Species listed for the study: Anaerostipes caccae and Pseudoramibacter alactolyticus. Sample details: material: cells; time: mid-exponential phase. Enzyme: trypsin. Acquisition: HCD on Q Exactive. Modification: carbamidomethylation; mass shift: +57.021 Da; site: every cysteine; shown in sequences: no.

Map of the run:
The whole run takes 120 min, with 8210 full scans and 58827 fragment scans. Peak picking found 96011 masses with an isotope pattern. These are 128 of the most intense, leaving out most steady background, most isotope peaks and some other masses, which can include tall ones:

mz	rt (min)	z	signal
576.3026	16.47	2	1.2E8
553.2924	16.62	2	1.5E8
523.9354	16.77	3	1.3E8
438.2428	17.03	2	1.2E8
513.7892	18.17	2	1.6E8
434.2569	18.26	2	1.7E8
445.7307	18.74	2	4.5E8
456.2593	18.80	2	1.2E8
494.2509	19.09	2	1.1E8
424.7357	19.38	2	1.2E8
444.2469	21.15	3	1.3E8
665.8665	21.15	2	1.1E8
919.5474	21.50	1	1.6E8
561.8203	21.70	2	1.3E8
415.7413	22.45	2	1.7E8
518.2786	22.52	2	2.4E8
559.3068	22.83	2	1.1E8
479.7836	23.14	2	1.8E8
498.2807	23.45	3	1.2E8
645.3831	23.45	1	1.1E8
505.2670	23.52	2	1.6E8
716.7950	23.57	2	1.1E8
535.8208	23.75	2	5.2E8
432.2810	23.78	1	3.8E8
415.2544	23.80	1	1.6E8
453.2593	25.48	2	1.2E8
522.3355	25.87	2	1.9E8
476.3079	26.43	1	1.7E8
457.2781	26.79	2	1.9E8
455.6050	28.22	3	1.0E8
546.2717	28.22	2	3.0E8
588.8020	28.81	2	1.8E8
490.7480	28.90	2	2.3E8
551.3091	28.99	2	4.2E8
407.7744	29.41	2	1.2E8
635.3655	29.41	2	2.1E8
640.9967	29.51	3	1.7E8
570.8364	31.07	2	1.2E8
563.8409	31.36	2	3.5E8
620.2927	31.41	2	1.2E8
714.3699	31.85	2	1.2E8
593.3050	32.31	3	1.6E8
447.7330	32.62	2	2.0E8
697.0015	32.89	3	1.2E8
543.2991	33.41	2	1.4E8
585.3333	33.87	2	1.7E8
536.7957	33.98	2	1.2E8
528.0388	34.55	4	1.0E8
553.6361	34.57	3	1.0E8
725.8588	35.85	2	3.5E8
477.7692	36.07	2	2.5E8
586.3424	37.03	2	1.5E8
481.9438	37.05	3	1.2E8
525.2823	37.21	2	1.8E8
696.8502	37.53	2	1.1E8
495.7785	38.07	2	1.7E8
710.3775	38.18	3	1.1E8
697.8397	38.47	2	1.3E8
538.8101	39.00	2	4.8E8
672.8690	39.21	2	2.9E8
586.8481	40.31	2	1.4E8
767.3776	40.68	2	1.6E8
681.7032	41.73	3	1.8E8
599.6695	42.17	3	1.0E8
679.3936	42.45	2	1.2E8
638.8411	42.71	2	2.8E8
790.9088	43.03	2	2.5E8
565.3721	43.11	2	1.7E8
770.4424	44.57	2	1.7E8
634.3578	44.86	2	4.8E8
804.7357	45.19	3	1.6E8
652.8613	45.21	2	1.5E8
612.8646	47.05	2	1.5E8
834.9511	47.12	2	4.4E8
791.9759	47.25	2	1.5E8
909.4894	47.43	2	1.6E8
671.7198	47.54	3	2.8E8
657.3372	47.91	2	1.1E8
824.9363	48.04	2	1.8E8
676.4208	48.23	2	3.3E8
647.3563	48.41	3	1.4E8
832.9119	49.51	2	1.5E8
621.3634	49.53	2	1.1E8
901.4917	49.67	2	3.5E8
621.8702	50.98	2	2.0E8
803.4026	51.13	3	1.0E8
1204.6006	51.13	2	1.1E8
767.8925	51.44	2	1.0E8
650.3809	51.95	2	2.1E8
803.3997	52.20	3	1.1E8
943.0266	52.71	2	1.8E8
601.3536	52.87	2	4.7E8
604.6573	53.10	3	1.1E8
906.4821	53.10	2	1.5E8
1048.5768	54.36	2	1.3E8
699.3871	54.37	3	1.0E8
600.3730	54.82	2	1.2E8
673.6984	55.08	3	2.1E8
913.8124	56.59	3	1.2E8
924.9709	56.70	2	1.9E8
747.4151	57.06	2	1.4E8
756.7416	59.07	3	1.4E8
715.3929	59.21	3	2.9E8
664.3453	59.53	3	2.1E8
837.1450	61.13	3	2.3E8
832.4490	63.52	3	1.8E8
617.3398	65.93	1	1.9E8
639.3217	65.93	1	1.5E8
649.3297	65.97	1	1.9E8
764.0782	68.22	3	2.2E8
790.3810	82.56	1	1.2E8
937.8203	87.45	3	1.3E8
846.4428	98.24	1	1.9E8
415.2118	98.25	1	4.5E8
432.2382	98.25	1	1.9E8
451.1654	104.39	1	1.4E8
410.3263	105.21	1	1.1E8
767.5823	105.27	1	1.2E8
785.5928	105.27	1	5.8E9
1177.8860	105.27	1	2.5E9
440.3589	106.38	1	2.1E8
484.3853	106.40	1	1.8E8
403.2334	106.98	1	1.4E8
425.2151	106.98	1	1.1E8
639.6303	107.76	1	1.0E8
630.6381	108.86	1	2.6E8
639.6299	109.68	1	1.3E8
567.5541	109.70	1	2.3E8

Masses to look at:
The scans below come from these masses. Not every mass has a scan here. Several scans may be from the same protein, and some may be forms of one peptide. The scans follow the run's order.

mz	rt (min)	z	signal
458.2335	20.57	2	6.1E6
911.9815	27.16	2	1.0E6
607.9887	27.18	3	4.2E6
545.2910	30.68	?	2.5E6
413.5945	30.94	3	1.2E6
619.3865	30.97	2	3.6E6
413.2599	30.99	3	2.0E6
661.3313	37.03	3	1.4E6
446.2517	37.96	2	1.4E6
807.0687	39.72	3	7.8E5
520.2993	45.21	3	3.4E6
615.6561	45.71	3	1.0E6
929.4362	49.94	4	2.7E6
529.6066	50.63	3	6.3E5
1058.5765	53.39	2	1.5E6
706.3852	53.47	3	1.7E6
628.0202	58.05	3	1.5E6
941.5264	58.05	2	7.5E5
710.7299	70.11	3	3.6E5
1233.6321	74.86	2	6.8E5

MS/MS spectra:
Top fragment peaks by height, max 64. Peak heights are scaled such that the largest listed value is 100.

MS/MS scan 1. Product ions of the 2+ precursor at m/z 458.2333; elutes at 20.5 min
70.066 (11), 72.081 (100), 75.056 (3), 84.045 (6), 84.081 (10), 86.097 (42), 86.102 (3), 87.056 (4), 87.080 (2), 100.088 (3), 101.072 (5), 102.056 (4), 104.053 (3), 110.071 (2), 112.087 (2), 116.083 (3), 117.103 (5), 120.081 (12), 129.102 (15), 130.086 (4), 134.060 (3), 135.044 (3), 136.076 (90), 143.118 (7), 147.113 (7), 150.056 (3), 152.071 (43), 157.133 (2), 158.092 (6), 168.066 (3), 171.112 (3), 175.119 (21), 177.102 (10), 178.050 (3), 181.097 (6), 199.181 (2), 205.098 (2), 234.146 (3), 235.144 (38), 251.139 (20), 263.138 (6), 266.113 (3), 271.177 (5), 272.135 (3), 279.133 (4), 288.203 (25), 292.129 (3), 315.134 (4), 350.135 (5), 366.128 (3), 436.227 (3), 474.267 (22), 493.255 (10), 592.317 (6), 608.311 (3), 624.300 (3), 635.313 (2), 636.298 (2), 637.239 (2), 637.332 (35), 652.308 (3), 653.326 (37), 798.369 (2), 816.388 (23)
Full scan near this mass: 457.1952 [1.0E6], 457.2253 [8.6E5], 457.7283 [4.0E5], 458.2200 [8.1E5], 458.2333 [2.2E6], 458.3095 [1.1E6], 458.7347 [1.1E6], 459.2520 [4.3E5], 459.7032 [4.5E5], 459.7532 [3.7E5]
ID: no reliable match

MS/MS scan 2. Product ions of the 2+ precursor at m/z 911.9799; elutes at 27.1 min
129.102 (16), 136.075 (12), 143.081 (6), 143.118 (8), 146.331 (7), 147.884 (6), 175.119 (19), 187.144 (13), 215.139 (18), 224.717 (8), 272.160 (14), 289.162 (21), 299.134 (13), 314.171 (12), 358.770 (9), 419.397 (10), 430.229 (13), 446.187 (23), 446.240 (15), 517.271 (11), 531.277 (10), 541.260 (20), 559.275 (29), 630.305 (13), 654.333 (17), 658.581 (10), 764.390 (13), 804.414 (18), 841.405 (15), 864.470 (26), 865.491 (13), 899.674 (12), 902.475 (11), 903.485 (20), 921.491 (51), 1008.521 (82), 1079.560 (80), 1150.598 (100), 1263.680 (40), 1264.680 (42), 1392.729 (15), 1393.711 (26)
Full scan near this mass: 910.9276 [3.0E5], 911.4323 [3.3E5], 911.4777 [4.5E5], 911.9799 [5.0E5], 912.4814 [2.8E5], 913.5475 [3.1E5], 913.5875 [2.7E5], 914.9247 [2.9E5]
ID: ITGSAELAASGPIHAAAER picked at isotope +1
ID confidence: secure, 99%
Close rivals: none found
Source protein: Cobalamin biosynthesis protein CbiM (ANACAC_01939, B0MEE4, Anaerostipes caccae)
Fragment ions: 175.119 = y1, 446.240 = y4, 517.271 = y5, 654.333 = y6, 864.470 = y8, 921.491 = y9, 1008.521 = y10, 1079.560 = y11, 1150.598 = y12, 1263.680 = y13, 1392.729 = y14, 804.414 = y17++, 215.139 = b2, 272.160 = b3, 430.229 = b5, 559.275 = b6, 903.485 = y9-H2O, 531.277 = y11-H2O++, 541.260 = b6-H2O, 187.144 = a2, 902.475 = precursor-H2O++, 143.081 = AA internal, 314.171 = AEL internal, 1264.680 = y13 13C

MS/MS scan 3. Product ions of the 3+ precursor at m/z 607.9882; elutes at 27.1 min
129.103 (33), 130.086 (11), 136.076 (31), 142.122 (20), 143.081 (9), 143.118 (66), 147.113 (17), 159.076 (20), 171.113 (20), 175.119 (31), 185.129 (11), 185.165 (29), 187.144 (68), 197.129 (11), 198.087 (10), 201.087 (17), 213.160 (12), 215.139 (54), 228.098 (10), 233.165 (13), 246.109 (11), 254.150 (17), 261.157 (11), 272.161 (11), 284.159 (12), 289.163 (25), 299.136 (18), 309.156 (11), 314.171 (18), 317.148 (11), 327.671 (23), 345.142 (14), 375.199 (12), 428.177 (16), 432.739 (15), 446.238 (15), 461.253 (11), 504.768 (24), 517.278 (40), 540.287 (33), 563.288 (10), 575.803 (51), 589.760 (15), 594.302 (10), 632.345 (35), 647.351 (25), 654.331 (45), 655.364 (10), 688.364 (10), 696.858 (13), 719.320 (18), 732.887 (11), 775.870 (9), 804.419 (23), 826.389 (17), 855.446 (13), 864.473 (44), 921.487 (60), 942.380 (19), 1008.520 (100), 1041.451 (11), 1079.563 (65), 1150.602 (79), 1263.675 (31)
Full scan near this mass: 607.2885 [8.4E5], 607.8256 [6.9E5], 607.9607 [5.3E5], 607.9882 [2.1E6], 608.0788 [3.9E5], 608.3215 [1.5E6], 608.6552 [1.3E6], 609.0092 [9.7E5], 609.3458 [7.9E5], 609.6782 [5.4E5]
ID: ITGSAELAASGPIHAAAER
ID confidence: secure, 99%
Close rivals: none found
Source protein: Cobalamin biosynthesis protein CbiM (ANACAC_01939, B0MEE4, Anaerostipes caccae)
Fragment ions: 175.119 = y1, 375.199 = y3, 446.238 = y4, 517.278 = y5, 654.331 = y6, 327.671 = y6++, 864.473 = y8, 432.739 = y8++, 921.487 = y9, 461.253 = y9++, 1008.520 = y10, 504.768 = y10++, 1079.563 = y11, 540.287 = y11++, 1150.602 = y12, 575.803 = y12++, 1263.675 = y13, 632.345 = y13++, 696.858 = y14++, 804.419 = y17++, 215.139 = b2, 272.161 = b3, 688.364 = y14-NH3++, 197.129 = b2-H2O, 254.150 = b3-H2O, 187.144 = a2, 143.081 = AA internal, 159.076 = TG internal, 185.129 = LA internal, 201.087 = AE internal, 228.098 = TGS-H2O internal, 246.109 = TGS internal, 314.171 = AEL internal, 317.148 = TGSA internal, 345.142 = GSAE internal

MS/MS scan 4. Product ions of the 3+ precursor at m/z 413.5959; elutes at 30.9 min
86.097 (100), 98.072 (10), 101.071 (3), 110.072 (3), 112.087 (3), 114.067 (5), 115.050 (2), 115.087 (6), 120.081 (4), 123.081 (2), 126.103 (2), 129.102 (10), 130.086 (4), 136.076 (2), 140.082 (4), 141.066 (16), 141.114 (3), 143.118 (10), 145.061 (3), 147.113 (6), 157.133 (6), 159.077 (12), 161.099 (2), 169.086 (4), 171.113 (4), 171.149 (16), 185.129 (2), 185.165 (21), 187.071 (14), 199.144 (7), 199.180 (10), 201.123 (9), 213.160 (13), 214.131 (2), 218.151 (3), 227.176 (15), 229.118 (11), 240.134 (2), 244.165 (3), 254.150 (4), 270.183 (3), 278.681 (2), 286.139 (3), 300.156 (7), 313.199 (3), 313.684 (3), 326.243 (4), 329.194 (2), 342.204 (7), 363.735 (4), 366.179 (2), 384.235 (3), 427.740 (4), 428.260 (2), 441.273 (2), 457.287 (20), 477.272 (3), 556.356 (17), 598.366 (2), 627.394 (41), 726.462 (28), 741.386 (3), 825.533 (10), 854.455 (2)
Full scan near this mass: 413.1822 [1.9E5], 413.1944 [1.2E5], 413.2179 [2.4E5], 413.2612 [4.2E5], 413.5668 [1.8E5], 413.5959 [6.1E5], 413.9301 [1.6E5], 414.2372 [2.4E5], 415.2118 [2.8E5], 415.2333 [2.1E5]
ID: ADILVVAVGRPK picked at isotope +1
ID confidence: secure, 99%
Close rivals: none found
Source protein: Bifunctional protein FolD (folD, B0MJ49, Anaerostipes caccae)
Fragment ions: 147.113 = y1, 244.165 = y2, 457.287 = y4, 556.356 = y5, 278.681 = y5++, 627.394 = y6, 726.462 = y7, 363.735 = y7++, 825.533 = y8, 187.071 = b2, 300.156 = b3, 129.102 = y1-H2O, 130.086 = y1-NH3, 159.077 = a2, 143.118 = VA-CO internal, 171.113 = VA internal, 171.149 = VV-CO internal, 185.165 = LV-CO internal, 199.144 = VV internal, 199.180 = IL-CO internal, 201.123 = DI-CO internal, 213.160 = LV internal, 214.131 = GR internal, 227.176 = IL internal, 229.118 = DI internal, 270.183 = VVA internal, 313.199 = VGR internal, 326.243 = ILV internal, 342.204 = DIL internal, 384.235 = AVGR internal, 441.273 = DILV internal, 86.097 = imm(L/I), 112.087 = imm(R-NH3)

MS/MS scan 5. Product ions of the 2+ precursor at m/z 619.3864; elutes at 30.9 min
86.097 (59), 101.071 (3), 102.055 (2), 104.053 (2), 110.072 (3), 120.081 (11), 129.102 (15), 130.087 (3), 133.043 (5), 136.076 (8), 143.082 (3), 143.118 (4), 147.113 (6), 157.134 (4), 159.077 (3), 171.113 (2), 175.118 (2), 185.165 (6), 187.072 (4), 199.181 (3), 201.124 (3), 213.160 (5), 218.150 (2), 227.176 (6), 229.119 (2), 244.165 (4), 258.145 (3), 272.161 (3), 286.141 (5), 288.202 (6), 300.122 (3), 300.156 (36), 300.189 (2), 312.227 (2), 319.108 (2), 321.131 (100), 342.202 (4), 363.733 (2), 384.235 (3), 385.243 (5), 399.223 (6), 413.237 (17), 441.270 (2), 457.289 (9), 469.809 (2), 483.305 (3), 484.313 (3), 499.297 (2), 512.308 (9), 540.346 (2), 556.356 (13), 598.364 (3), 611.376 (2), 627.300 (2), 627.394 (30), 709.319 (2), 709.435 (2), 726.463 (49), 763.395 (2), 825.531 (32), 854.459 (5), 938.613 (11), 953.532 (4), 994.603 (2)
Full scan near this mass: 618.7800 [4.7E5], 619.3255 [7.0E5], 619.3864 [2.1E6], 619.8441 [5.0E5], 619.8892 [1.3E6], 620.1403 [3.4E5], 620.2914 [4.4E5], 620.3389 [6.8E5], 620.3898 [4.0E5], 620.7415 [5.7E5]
ID: ADILVVAVGRPK
ID confidence: secure, 99%
Close rivals: none found
Source protein: Bifunctional protein FolD (folD, B0MJ49, Anaerostipes caccae)
Fragment ions: 147.113 = y1, 244.165 = y2, 457.289 = y4, 556.356 = y5, 627.394 = y6, 726.463 = y7, 363.733 = y7++, 825.531 = y8, 938.613 = y9, 469.809 = y9++, 187.072 = b2, 300.156 = b3, 413.237 = b4, 512.308 = b5, 611.376 = b6, 994.603 = b10, 129.102 = y1-H2O, 130.087 = y1-NH3, 709.435 = y7-NH3, 159.077 = a2, 272.161 = a3, 385.243 = a4, 484.313 = a5, 143.118 = VA-CO internal, 171.113 = VA internal, 185.165 = LV-CO internal, 199.181 = IL-CO internal, 201.124 = DI-CO internal, 213.160 = LV internal, 227.176 = IL internal, 229.119 = DI internal, 312.227 = LVV internal, 342.202 = DIL internal, 384.235 = AVGR internal, 441.270 = DILV internal, 86.097 = imm(L/I)

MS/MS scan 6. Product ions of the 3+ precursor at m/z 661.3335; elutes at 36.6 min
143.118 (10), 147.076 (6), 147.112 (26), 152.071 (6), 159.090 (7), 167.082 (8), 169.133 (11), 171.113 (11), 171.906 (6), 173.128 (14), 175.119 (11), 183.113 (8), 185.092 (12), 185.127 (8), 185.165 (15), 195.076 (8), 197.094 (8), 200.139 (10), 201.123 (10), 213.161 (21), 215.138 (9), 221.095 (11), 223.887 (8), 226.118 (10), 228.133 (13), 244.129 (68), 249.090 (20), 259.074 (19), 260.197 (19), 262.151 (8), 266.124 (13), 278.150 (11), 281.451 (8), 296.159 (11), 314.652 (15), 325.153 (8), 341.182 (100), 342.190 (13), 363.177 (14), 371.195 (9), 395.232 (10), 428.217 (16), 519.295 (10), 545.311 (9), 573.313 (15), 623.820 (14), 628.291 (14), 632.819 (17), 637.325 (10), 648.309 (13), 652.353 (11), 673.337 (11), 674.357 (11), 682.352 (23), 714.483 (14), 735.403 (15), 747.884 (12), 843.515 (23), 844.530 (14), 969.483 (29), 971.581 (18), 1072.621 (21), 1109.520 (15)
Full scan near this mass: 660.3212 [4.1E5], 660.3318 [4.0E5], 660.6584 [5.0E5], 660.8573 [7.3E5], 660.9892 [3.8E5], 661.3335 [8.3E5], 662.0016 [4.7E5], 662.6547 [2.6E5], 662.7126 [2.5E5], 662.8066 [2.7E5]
ID: no reliable match

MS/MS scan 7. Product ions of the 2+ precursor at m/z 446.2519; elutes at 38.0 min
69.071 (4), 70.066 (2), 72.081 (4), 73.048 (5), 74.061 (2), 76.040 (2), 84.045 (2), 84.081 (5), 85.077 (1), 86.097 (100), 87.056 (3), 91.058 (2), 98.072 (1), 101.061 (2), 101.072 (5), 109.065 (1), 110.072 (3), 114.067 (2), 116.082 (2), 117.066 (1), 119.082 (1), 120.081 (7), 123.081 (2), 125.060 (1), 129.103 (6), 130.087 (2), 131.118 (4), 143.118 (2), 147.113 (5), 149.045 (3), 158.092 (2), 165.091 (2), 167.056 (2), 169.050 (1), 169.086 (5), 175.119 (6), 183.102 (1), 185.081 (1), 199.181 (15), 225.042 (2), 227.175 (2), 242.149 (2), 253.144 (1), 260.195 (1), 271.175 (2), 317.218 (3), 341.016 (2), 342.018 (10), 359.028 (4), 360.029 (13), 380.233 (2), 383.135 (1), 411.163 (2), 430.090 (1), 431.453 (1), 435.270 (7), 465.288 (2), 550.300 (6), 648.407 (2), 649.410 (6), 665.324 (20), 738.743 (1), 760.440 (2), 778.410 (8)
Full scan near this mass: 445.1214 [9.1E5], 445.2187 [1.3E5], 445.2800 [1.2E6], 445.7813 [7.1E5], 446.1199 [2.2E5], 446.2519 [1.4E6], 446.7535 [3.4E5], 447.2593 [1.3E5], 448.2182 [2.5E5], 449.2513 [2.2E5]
ID: ILDDFLR
ID confidence: secure, 98%
Close rivals: none found
Source protein: ATP synthase subunit b (atpF, B0MJ81, Anaerostipes caccae)
Fragment ions: 175.119 = y1, 435.270 = y3, 550.300 = y4, 665.324 = y5, 778.410 = y6, 227.175 = b2, 158.092 = y1-NH3, 271.175 = y2-NH3, 199.181 = a2, 86.097 = imm(L/I), 120.081 = imm(F)

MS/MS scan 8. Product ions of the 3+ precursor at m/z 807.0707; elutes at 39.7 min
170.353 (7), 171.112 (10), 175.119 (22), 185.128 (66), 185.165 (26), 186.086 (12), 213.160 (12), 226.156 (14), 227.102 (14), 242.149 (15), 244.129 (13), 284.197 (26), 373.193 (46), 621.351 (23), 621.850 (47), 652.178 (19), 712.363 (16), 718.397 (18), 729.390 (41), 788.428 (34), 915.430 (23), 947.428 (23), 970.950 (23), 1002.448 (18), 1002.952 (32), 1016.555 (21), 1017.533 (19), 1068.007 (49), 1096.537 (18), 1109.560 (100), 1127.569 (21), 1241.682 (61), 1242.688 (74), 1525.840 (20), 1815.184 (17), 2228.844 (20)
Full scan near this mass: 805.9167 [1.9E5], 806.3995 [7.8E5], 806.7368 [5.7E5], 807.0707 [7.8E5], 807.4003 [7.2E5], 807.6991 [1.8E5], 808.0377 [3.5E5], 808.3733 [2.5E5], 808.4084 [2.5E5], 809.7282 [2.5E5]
ID: IAVLQNCM(ox)DDPKEVAQTLAER picked at isotope +2
ID confidence: favoured, 80%
Close rivals: IAVLQN(deam)CM(ox)DDPKEVAQTLAER picked at isotope +1 (outside chance, 5%)
The 1 Da shift has two readings: isotope or deamidation.
Source protein: RNA-binding protein, YhbY family (ANACAC_01219, B0MCC8, Anaerostipes caccae)
Fragment ions (first sequence): 175.119 = y1, 788.428 = y7, 1016.555 = y9, 1241.682 = y11, 621.351 = y11++, 185.128 = b2, 284.197 = b3, 1002.448 = y17-NH3++, 621.850 = y11++ 13C, 1002.952 = y17-NH3++ 13C, 1242.688 = y11 13C

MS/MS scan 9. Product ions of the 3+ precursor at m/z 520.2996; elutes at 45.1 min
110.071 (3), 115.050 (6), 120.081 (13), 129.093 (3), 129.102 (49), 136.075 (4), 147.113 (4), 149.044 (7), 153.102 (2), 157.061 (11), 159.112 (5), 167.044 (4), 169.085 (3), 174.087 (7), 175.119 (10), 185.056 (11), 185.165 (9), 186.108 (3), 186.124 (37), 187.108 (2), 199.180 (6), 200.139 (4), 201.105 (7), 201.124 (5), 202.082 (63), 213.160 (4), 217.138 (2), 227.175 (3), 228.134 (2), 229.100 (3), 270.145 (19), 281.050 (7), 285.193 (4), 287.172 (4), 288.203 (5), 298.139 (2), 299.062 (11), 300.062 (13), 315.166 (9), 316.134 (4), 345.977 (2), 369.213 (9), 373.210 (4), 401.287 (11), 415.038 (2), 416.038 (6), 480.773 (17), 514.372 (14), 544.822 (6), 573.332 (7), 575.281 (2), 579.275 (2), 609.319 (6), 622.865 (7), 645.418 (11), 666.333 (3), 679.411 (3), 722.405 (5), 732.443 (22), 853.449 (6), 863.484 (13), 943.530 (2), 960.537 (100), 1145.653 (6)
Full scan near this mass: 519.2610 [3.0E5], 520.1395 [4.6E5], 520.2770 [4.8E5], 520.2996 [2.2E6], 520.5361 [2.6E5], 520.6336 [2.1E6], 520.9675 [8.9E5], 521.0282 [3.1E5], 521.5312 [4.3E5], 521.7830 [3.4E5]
ID: SNIVGKPMSMLLLR
ID confidence: secure, 99%
Close rivals: none found
Source protein: Bifunctional protein FolD (folD, B0MJ49, Anaerostipes caccae)
Fragment ions: 175.119 = y1, 288.203 = y2, 401.287 = y3, 514.372 = y4, 645.418 = y5, 732.443 = y6, 863.484 = y7, 960.537 = y8, 480.773 = y8++, 544.822 = y9++, 1145.653 = y10, 573.332 = y10++, 622.865 = y11++, 679.411 = y12++, 202.082 = b2, 315.166 = b3, 185.056 = b2-NH3, 298.139 = b3-NH3, 174.087 = a2, 287.172 = a3, 185.165 = IV-CO internal, 186.124 = GK internal, 199.180 = LL-CO internal, 200.139 = NI-CO internal, 201.105 = PM-CO internal, 213.160 = IV internal, 227.175 = LL internal, 228.134 = NI internal, 229.100 = PM internal, 285.193 = VGK internal, 316.134 = PMS internal

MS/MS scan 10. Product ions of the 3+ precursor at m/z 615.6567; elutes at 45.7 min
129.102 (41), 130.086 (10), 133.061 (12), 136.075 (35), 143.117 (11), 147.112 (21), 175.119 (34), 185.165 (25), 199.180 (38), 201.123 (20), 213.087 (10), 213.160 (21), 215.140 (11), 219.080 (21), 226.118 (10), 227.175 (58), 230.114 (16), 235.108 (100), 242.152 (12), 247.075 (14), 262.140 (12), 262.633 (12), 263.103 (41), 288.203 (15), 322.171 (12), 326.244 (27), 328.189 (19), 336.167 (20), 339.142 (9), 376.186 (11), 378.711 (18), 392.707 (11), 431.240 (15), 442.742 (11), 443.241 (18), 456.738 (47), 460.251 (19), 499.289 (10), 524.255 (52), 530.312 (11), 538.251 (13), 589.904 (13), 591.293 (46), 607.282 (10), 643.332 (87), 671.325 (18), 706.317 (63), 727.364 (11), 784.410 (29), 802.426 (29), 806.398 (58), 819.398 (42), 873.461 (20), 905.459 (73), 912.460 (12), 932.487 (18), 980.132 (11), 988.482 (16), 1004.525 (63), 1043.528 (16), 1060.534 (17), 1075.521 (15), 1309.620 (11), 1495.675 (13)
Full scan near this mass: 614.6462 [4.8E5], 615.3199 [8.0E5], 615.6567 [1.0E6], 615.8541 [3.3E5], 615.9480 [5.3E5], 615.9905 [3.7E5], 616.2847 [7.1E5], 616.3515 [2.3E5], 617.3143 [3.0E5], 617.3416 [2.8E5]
ID: TREHFLQLIDMGIDR picked at isotope +1
ID confidence: secure, 99%
Close rivals: none found
Source protein: Deoxyribose-phosphate aldolase (deoC, B0MEI3, Anaerostipes caccae)
Fragment ions: 175.119 = y1, 460.251 = y4, 591.293 = y5, 706.317 = y6, 819.398 = y7, 932.487 = y8, 1060.534 = y9, 524.255 = b4, 262.633 = b4++, 671.325 = b5, 336.167 = b5++, 784.410 = b6, 392.707 = b6++, 912.460 = b7, 456.738 = b7++, 1043.528 = y9-NH3, 643.332 = a5

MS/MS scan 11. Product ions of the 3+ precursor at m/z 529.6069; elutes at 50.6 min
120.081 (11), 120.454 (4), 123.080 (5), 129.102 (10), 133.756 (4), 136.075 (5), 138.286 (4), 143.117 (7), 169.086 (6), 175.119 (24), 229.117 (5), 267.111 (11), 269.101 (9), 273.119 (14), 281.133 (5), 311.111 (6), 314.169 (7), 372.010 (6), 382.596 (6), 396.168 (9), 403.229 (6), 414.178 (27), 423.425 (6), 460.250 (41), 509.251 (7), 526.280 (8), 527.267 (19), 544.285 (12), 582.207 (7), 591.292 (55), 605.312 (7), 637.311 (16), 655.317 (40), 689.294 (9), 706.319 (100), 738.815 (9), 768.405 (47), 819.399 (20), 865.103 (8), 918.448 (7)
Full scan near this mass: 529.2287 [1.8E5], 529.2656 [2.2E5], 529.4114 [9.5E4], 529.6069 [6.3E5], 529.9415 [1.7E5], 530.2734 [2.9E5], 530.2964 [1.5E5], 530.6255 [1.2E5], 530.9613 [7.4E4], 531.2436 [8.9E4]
ID: EHFLQLIDMGIDR
ID confidence: secure, 99%
Close rivals: none found
Source protein: Deoxyribose-phosphate aldolase (deoC, B0MEI3, Anaerostipes caccae)
Fragment ions: 175.119 = y1, 403.229 = y3, 460.250 = y4, 591.292 = y5, 706.319 = y6, 819.399 = y7, 267.111 = b2, 414.178 = b3, 527.267 = b4, 655.317 = b5, 768.405 = b6, 273.119 = y2-NH3, 689.294 = y6-NH3, 396.168 = b3-H2O, 509.251 = b4-H2O, 637.311 = b5-H2O, 229.117 = ID internal, 526.280 = HFLQ internal, 120.081 = imm(F)

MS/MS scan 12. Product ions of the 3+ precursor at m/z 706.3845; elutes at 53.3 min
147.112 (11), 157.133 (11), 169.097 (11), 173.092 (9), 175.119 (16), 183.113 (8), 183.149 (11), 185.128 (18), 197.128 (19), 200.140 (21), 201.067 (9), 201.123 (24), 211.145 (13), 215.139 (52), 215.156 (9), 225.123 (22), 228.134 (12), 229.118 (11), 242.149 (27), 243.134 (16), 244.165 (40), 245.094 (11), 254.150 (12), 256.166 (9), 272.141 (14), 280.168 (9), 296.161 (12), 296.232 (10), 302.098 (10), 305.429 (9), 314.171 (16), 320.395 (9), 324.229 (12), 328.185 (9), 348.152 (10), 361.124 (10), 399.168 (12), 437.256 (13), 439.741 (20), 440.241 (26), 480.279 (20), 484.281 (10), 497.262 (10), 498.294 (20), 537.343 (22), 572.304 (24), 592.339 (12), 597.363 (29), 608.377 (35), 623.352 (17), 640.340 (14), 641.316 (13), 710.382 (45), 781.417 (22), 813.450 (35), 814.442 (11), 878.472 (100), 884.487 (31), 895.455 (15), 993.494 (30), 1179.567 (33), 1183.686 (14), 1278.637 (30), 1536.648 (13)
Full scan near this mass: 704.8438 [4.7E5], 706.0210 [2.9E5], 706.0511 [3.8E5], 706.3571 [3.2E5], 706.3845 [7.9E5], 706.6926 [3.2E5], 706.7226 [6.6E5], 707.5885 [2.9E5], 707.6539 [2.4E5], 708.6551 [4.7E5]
ID: EIALAVIQVGEDPASSVYVR picked at isotope +1
ID confidence: secure, 99%
Close rivals: none found
Source protein: Bifunctional protein FolD (folD, B0MJ49, Anaerostipes caccae)
Fragment ions: 175.119 = y1, 437.256 = y3, 623.352 = y5, 710.382 = y6, 781.417 = y7, 878.472 = y8, 439.741 = y8++, 993.494 = y9, 1179.567 = y11, 1278.637 = y12, 243.134 = b2, 314.171 = b3, 498.294 = b5, 597.363 = b6, 225.123 = b2-H2O, 296.161 = b3-H2O, 480.279 = b5-H2O, 215.139 = a2, 157.133 = IA-CO internal, 169.097 = PA internal, 185.128 = IA internal, 200.140 = QV-CO internal, 228.134 = QV internal, 242.149 = IQ internal, 256.166 = ALA internal, 302.098 = GED internal, 440.241 = y8++ 13C

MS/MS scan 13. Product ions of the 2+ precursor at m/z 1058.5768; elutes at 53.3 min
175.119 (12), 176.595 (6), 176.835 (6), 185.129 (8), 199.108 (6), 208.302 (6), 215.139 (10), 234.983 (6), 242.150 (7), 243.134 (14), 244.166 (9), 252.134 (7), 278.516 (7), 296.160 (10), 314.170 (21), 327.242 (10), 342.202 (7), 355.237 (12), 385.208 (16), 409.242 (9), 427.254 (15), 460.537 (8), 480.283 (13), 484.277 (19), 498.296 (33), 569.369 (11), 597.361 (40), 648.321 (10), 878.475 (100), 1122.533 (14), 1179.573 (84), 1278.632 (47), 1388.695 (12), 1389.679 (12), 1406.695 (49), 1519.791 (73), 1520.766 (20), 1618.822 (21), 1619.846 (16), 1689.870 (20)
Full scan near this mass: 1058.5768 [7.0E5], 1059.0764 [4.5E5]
ID: EIALAVIQVGEDPASSVYVR
ID confidence: probable, 90%
Close rivals: none found
Source protein: Bifunctional protein FolD (folD, B0MJ49, Anaerostipes caccae)
Fragment ions: 175.119 = y1, 878.475 = y8, 1122.533 = y10, 1179.573 = y11, 1278.632 = y12, 1406.695 = y13, 1519.791 = y14, 1618.822 = y15, 1689.870 = y16, 243.134 = b2, 314.170 = b3, 427.254 = b4, 498.296 = b5, 597.361 = b6, 1388.695 = y13-H2O, 1389.679 = y13-NH3, 296.160 = b3-H2O, 409.242 = b4-H2O, 480.283 = b5-H2O, 215.139 = a2, 569.369 = a6, 185.129 = IA internal, 242.150 = IQ internal

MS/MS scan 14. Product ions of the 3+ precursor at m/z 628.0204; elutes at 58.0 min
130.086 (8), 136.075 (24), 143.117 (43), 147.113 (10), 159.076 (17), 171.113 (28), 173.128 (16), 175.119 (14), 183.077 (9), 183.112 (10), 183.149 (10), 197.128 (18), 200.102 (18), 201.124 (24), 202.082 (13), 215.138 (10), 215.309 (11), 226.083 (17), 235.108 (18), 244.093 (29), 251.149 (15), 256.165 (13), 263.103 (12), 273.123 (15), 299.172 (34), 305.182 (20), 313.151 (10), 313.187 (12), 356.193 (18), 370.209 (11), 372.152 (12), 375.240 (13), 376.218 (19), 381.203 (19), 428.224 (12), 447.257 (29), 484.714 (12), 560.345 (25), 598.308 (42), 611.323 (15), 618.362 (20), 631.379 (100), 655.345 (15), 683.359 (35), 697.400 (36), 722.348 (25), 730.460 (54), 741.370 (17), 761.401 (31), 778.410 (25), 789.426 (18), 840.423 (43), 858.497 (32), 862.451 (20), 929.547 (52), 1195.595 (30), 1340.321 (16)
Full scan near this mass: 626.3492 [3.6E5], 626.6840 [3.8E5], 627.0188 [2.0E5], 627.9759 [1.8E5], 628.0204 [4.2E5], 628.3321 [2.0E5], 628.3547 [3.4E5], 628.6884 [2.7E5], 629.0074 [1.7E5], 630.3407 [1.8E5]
ID: AVQGIQNEIAQVAIAAASK
ID confidence: secure, 99%
Close rivals: none found
Source protein: ATP synthase subunit b (atpF, B0MJ81, Anaerostipes caccae)
Fragment ions: 147.113 = y1, 305.182 = y3, 376.218 = y4, 447.257 = y5, 560.345 = y6, 631.379 = y7, 730.460 = y8, 858.497 = y9, 929.547 = y10, 171.113 = b2, 299.172 = b3, 356.193 = b4, 840.423 = b8, 130.086 = y1-NH3, 143.117 = a2, 159.076 = AS internal, 200.102 = AQ internal, 226.083 = NE-H2O internal, 244.093 = NE internal, 256.165 = AIA internal, 313.187 = IAQ internal, 370.209 = AQVA internal, 372.152 = QNE internal

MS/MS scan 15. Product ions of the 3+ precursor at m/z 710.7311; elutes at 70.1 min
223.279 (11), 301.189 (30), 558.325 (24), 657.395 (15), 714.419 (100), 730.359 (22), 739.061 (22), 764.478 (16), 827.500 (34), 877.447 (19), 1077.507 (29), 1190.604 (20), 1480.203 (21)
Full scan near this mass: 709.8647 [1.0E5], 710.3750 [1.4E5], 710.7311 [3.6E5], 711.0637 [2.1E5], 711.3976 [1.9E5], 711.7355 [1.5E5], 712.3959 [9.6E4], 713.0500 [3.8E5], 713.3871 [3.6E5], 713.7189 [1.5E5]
ID: TKEELEAFELLIGVSGIGPK
ID confidence: probable, 90%
Close rivals: none found
Source protein: Holliday junction branch migration complex subunit RuvA (ruvA, B0M9Q8, Anaerostipes caccae)
Fragment ions: 301.189 = y3, 558.325 = y6, 657.395 = y7, 714.419 = y8, 827.500 = y9, 730.359 = b6, 1077.507 = b9, 1190.604 = b10

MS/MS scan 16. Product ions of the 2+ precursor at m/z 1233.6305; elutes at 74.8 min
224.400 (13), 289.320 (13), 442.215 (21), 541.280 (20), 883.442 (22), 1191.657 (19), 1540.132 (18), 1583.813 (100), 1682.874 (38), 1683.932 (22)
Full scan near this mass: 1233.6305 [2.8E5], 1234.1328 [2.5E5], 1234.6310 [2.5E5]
ID: IYTHMHVREDDISLFGFRTK picked at isotope +1
ID confidence: uncertain, 55%
Close rivals: none found
Source protein: Holliday junction branch migration complex subunit RuvA (ruvA, B0M9Q8, Anaerostipes caccae), if the peptide is right
Fragment ions: 1583.813 = y13, 1682.874 = y14

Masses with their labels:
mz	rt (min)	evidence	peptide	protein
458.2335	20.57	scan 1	unassigned	-
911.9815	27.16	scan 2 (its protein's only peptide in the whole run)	ITGSAELAASGPIHAAAER picked at isotope +1	Cobalamin biosynthesis protein CbiM (B0MEE4) (rests on one peptide)
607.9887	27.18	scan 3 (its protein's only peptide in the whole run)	ITGSAELAASGPIHAAAER	Cobalamin biosynthesis protein CbiM (B0MEE4) (rests on one peptide)
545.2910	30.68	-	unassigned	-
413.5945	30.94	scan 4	ADILVVAVGRPK picked at isotope +1	folD
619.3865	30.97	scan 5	ADILVVAVGRPK	folD
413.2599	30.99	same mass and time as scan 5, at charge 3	ADILVVAVGRPK	folD
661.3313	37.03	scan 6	unassigned	-
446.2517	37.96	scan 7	ILDDFLR	atpF
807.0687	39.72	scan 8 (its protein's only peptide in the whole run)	IAVLQNCM(ox)DDPKEVAQTLAER picked at isotope +2 (uncertain)	RNA-binding protein, YhbY family (B0MCC8) (rests on one peptide)
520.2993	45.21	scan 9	SNIVGKPMSMLLLR	folD
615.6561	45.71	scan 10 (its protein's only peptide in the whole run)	TREHFLQLIDMGIDR picked at isotope +1	deoC (rests on one peptide)
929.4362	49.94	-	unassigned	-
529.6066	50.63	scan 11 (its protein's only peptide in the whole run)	EHFLQLIDMGIDR	deoC (rests on one peptide)
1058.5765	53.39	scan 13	EIALAVIQVGEDPASSVYVR	folD
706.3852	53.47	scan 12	EIALAVIQVGEDPASSVYVR picked at isotope +1	folD
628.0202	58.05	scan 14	AVQGIQNEIAQVAIAAASK	atpF
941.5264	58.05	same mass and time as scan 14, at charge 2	AVQGIQNEIAQVAIAAASK	atpF
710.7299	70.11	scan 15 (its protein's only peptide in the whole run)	TKEELEAFELLIGVSGIGPK	ruvA (rests on one peptide)
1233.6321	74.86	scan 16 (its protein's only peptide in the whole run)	IYTHMHVREDDISLFGFRTK picked at isotope +1 (uncertain)	ruvA, if the peptide is right (rests on one peptide)

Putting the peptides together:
- Scans 4, 5, 9, 12 and 13: 3 peptides of Bifunctional protein FolD (folD, B0MJ49, Anaerostipes caccae). These scans cover residues 31-50, 166-179 and 201-212 of its 282 residues.
- Scans 7 and 14: 2 peptides of ATP synthase subunit b (atpF, B0MJ81, Anaerostipes caccae). These scans cover residues 117-135 and 149-155 of its 161 residues.
- Scans 10 and 11: 2 peptides of Deoxyribose-phosphate aldolase (deoC, B0MEI3, Anaerostipes caccae). These scans cover residues 207-221 of its 237 residues.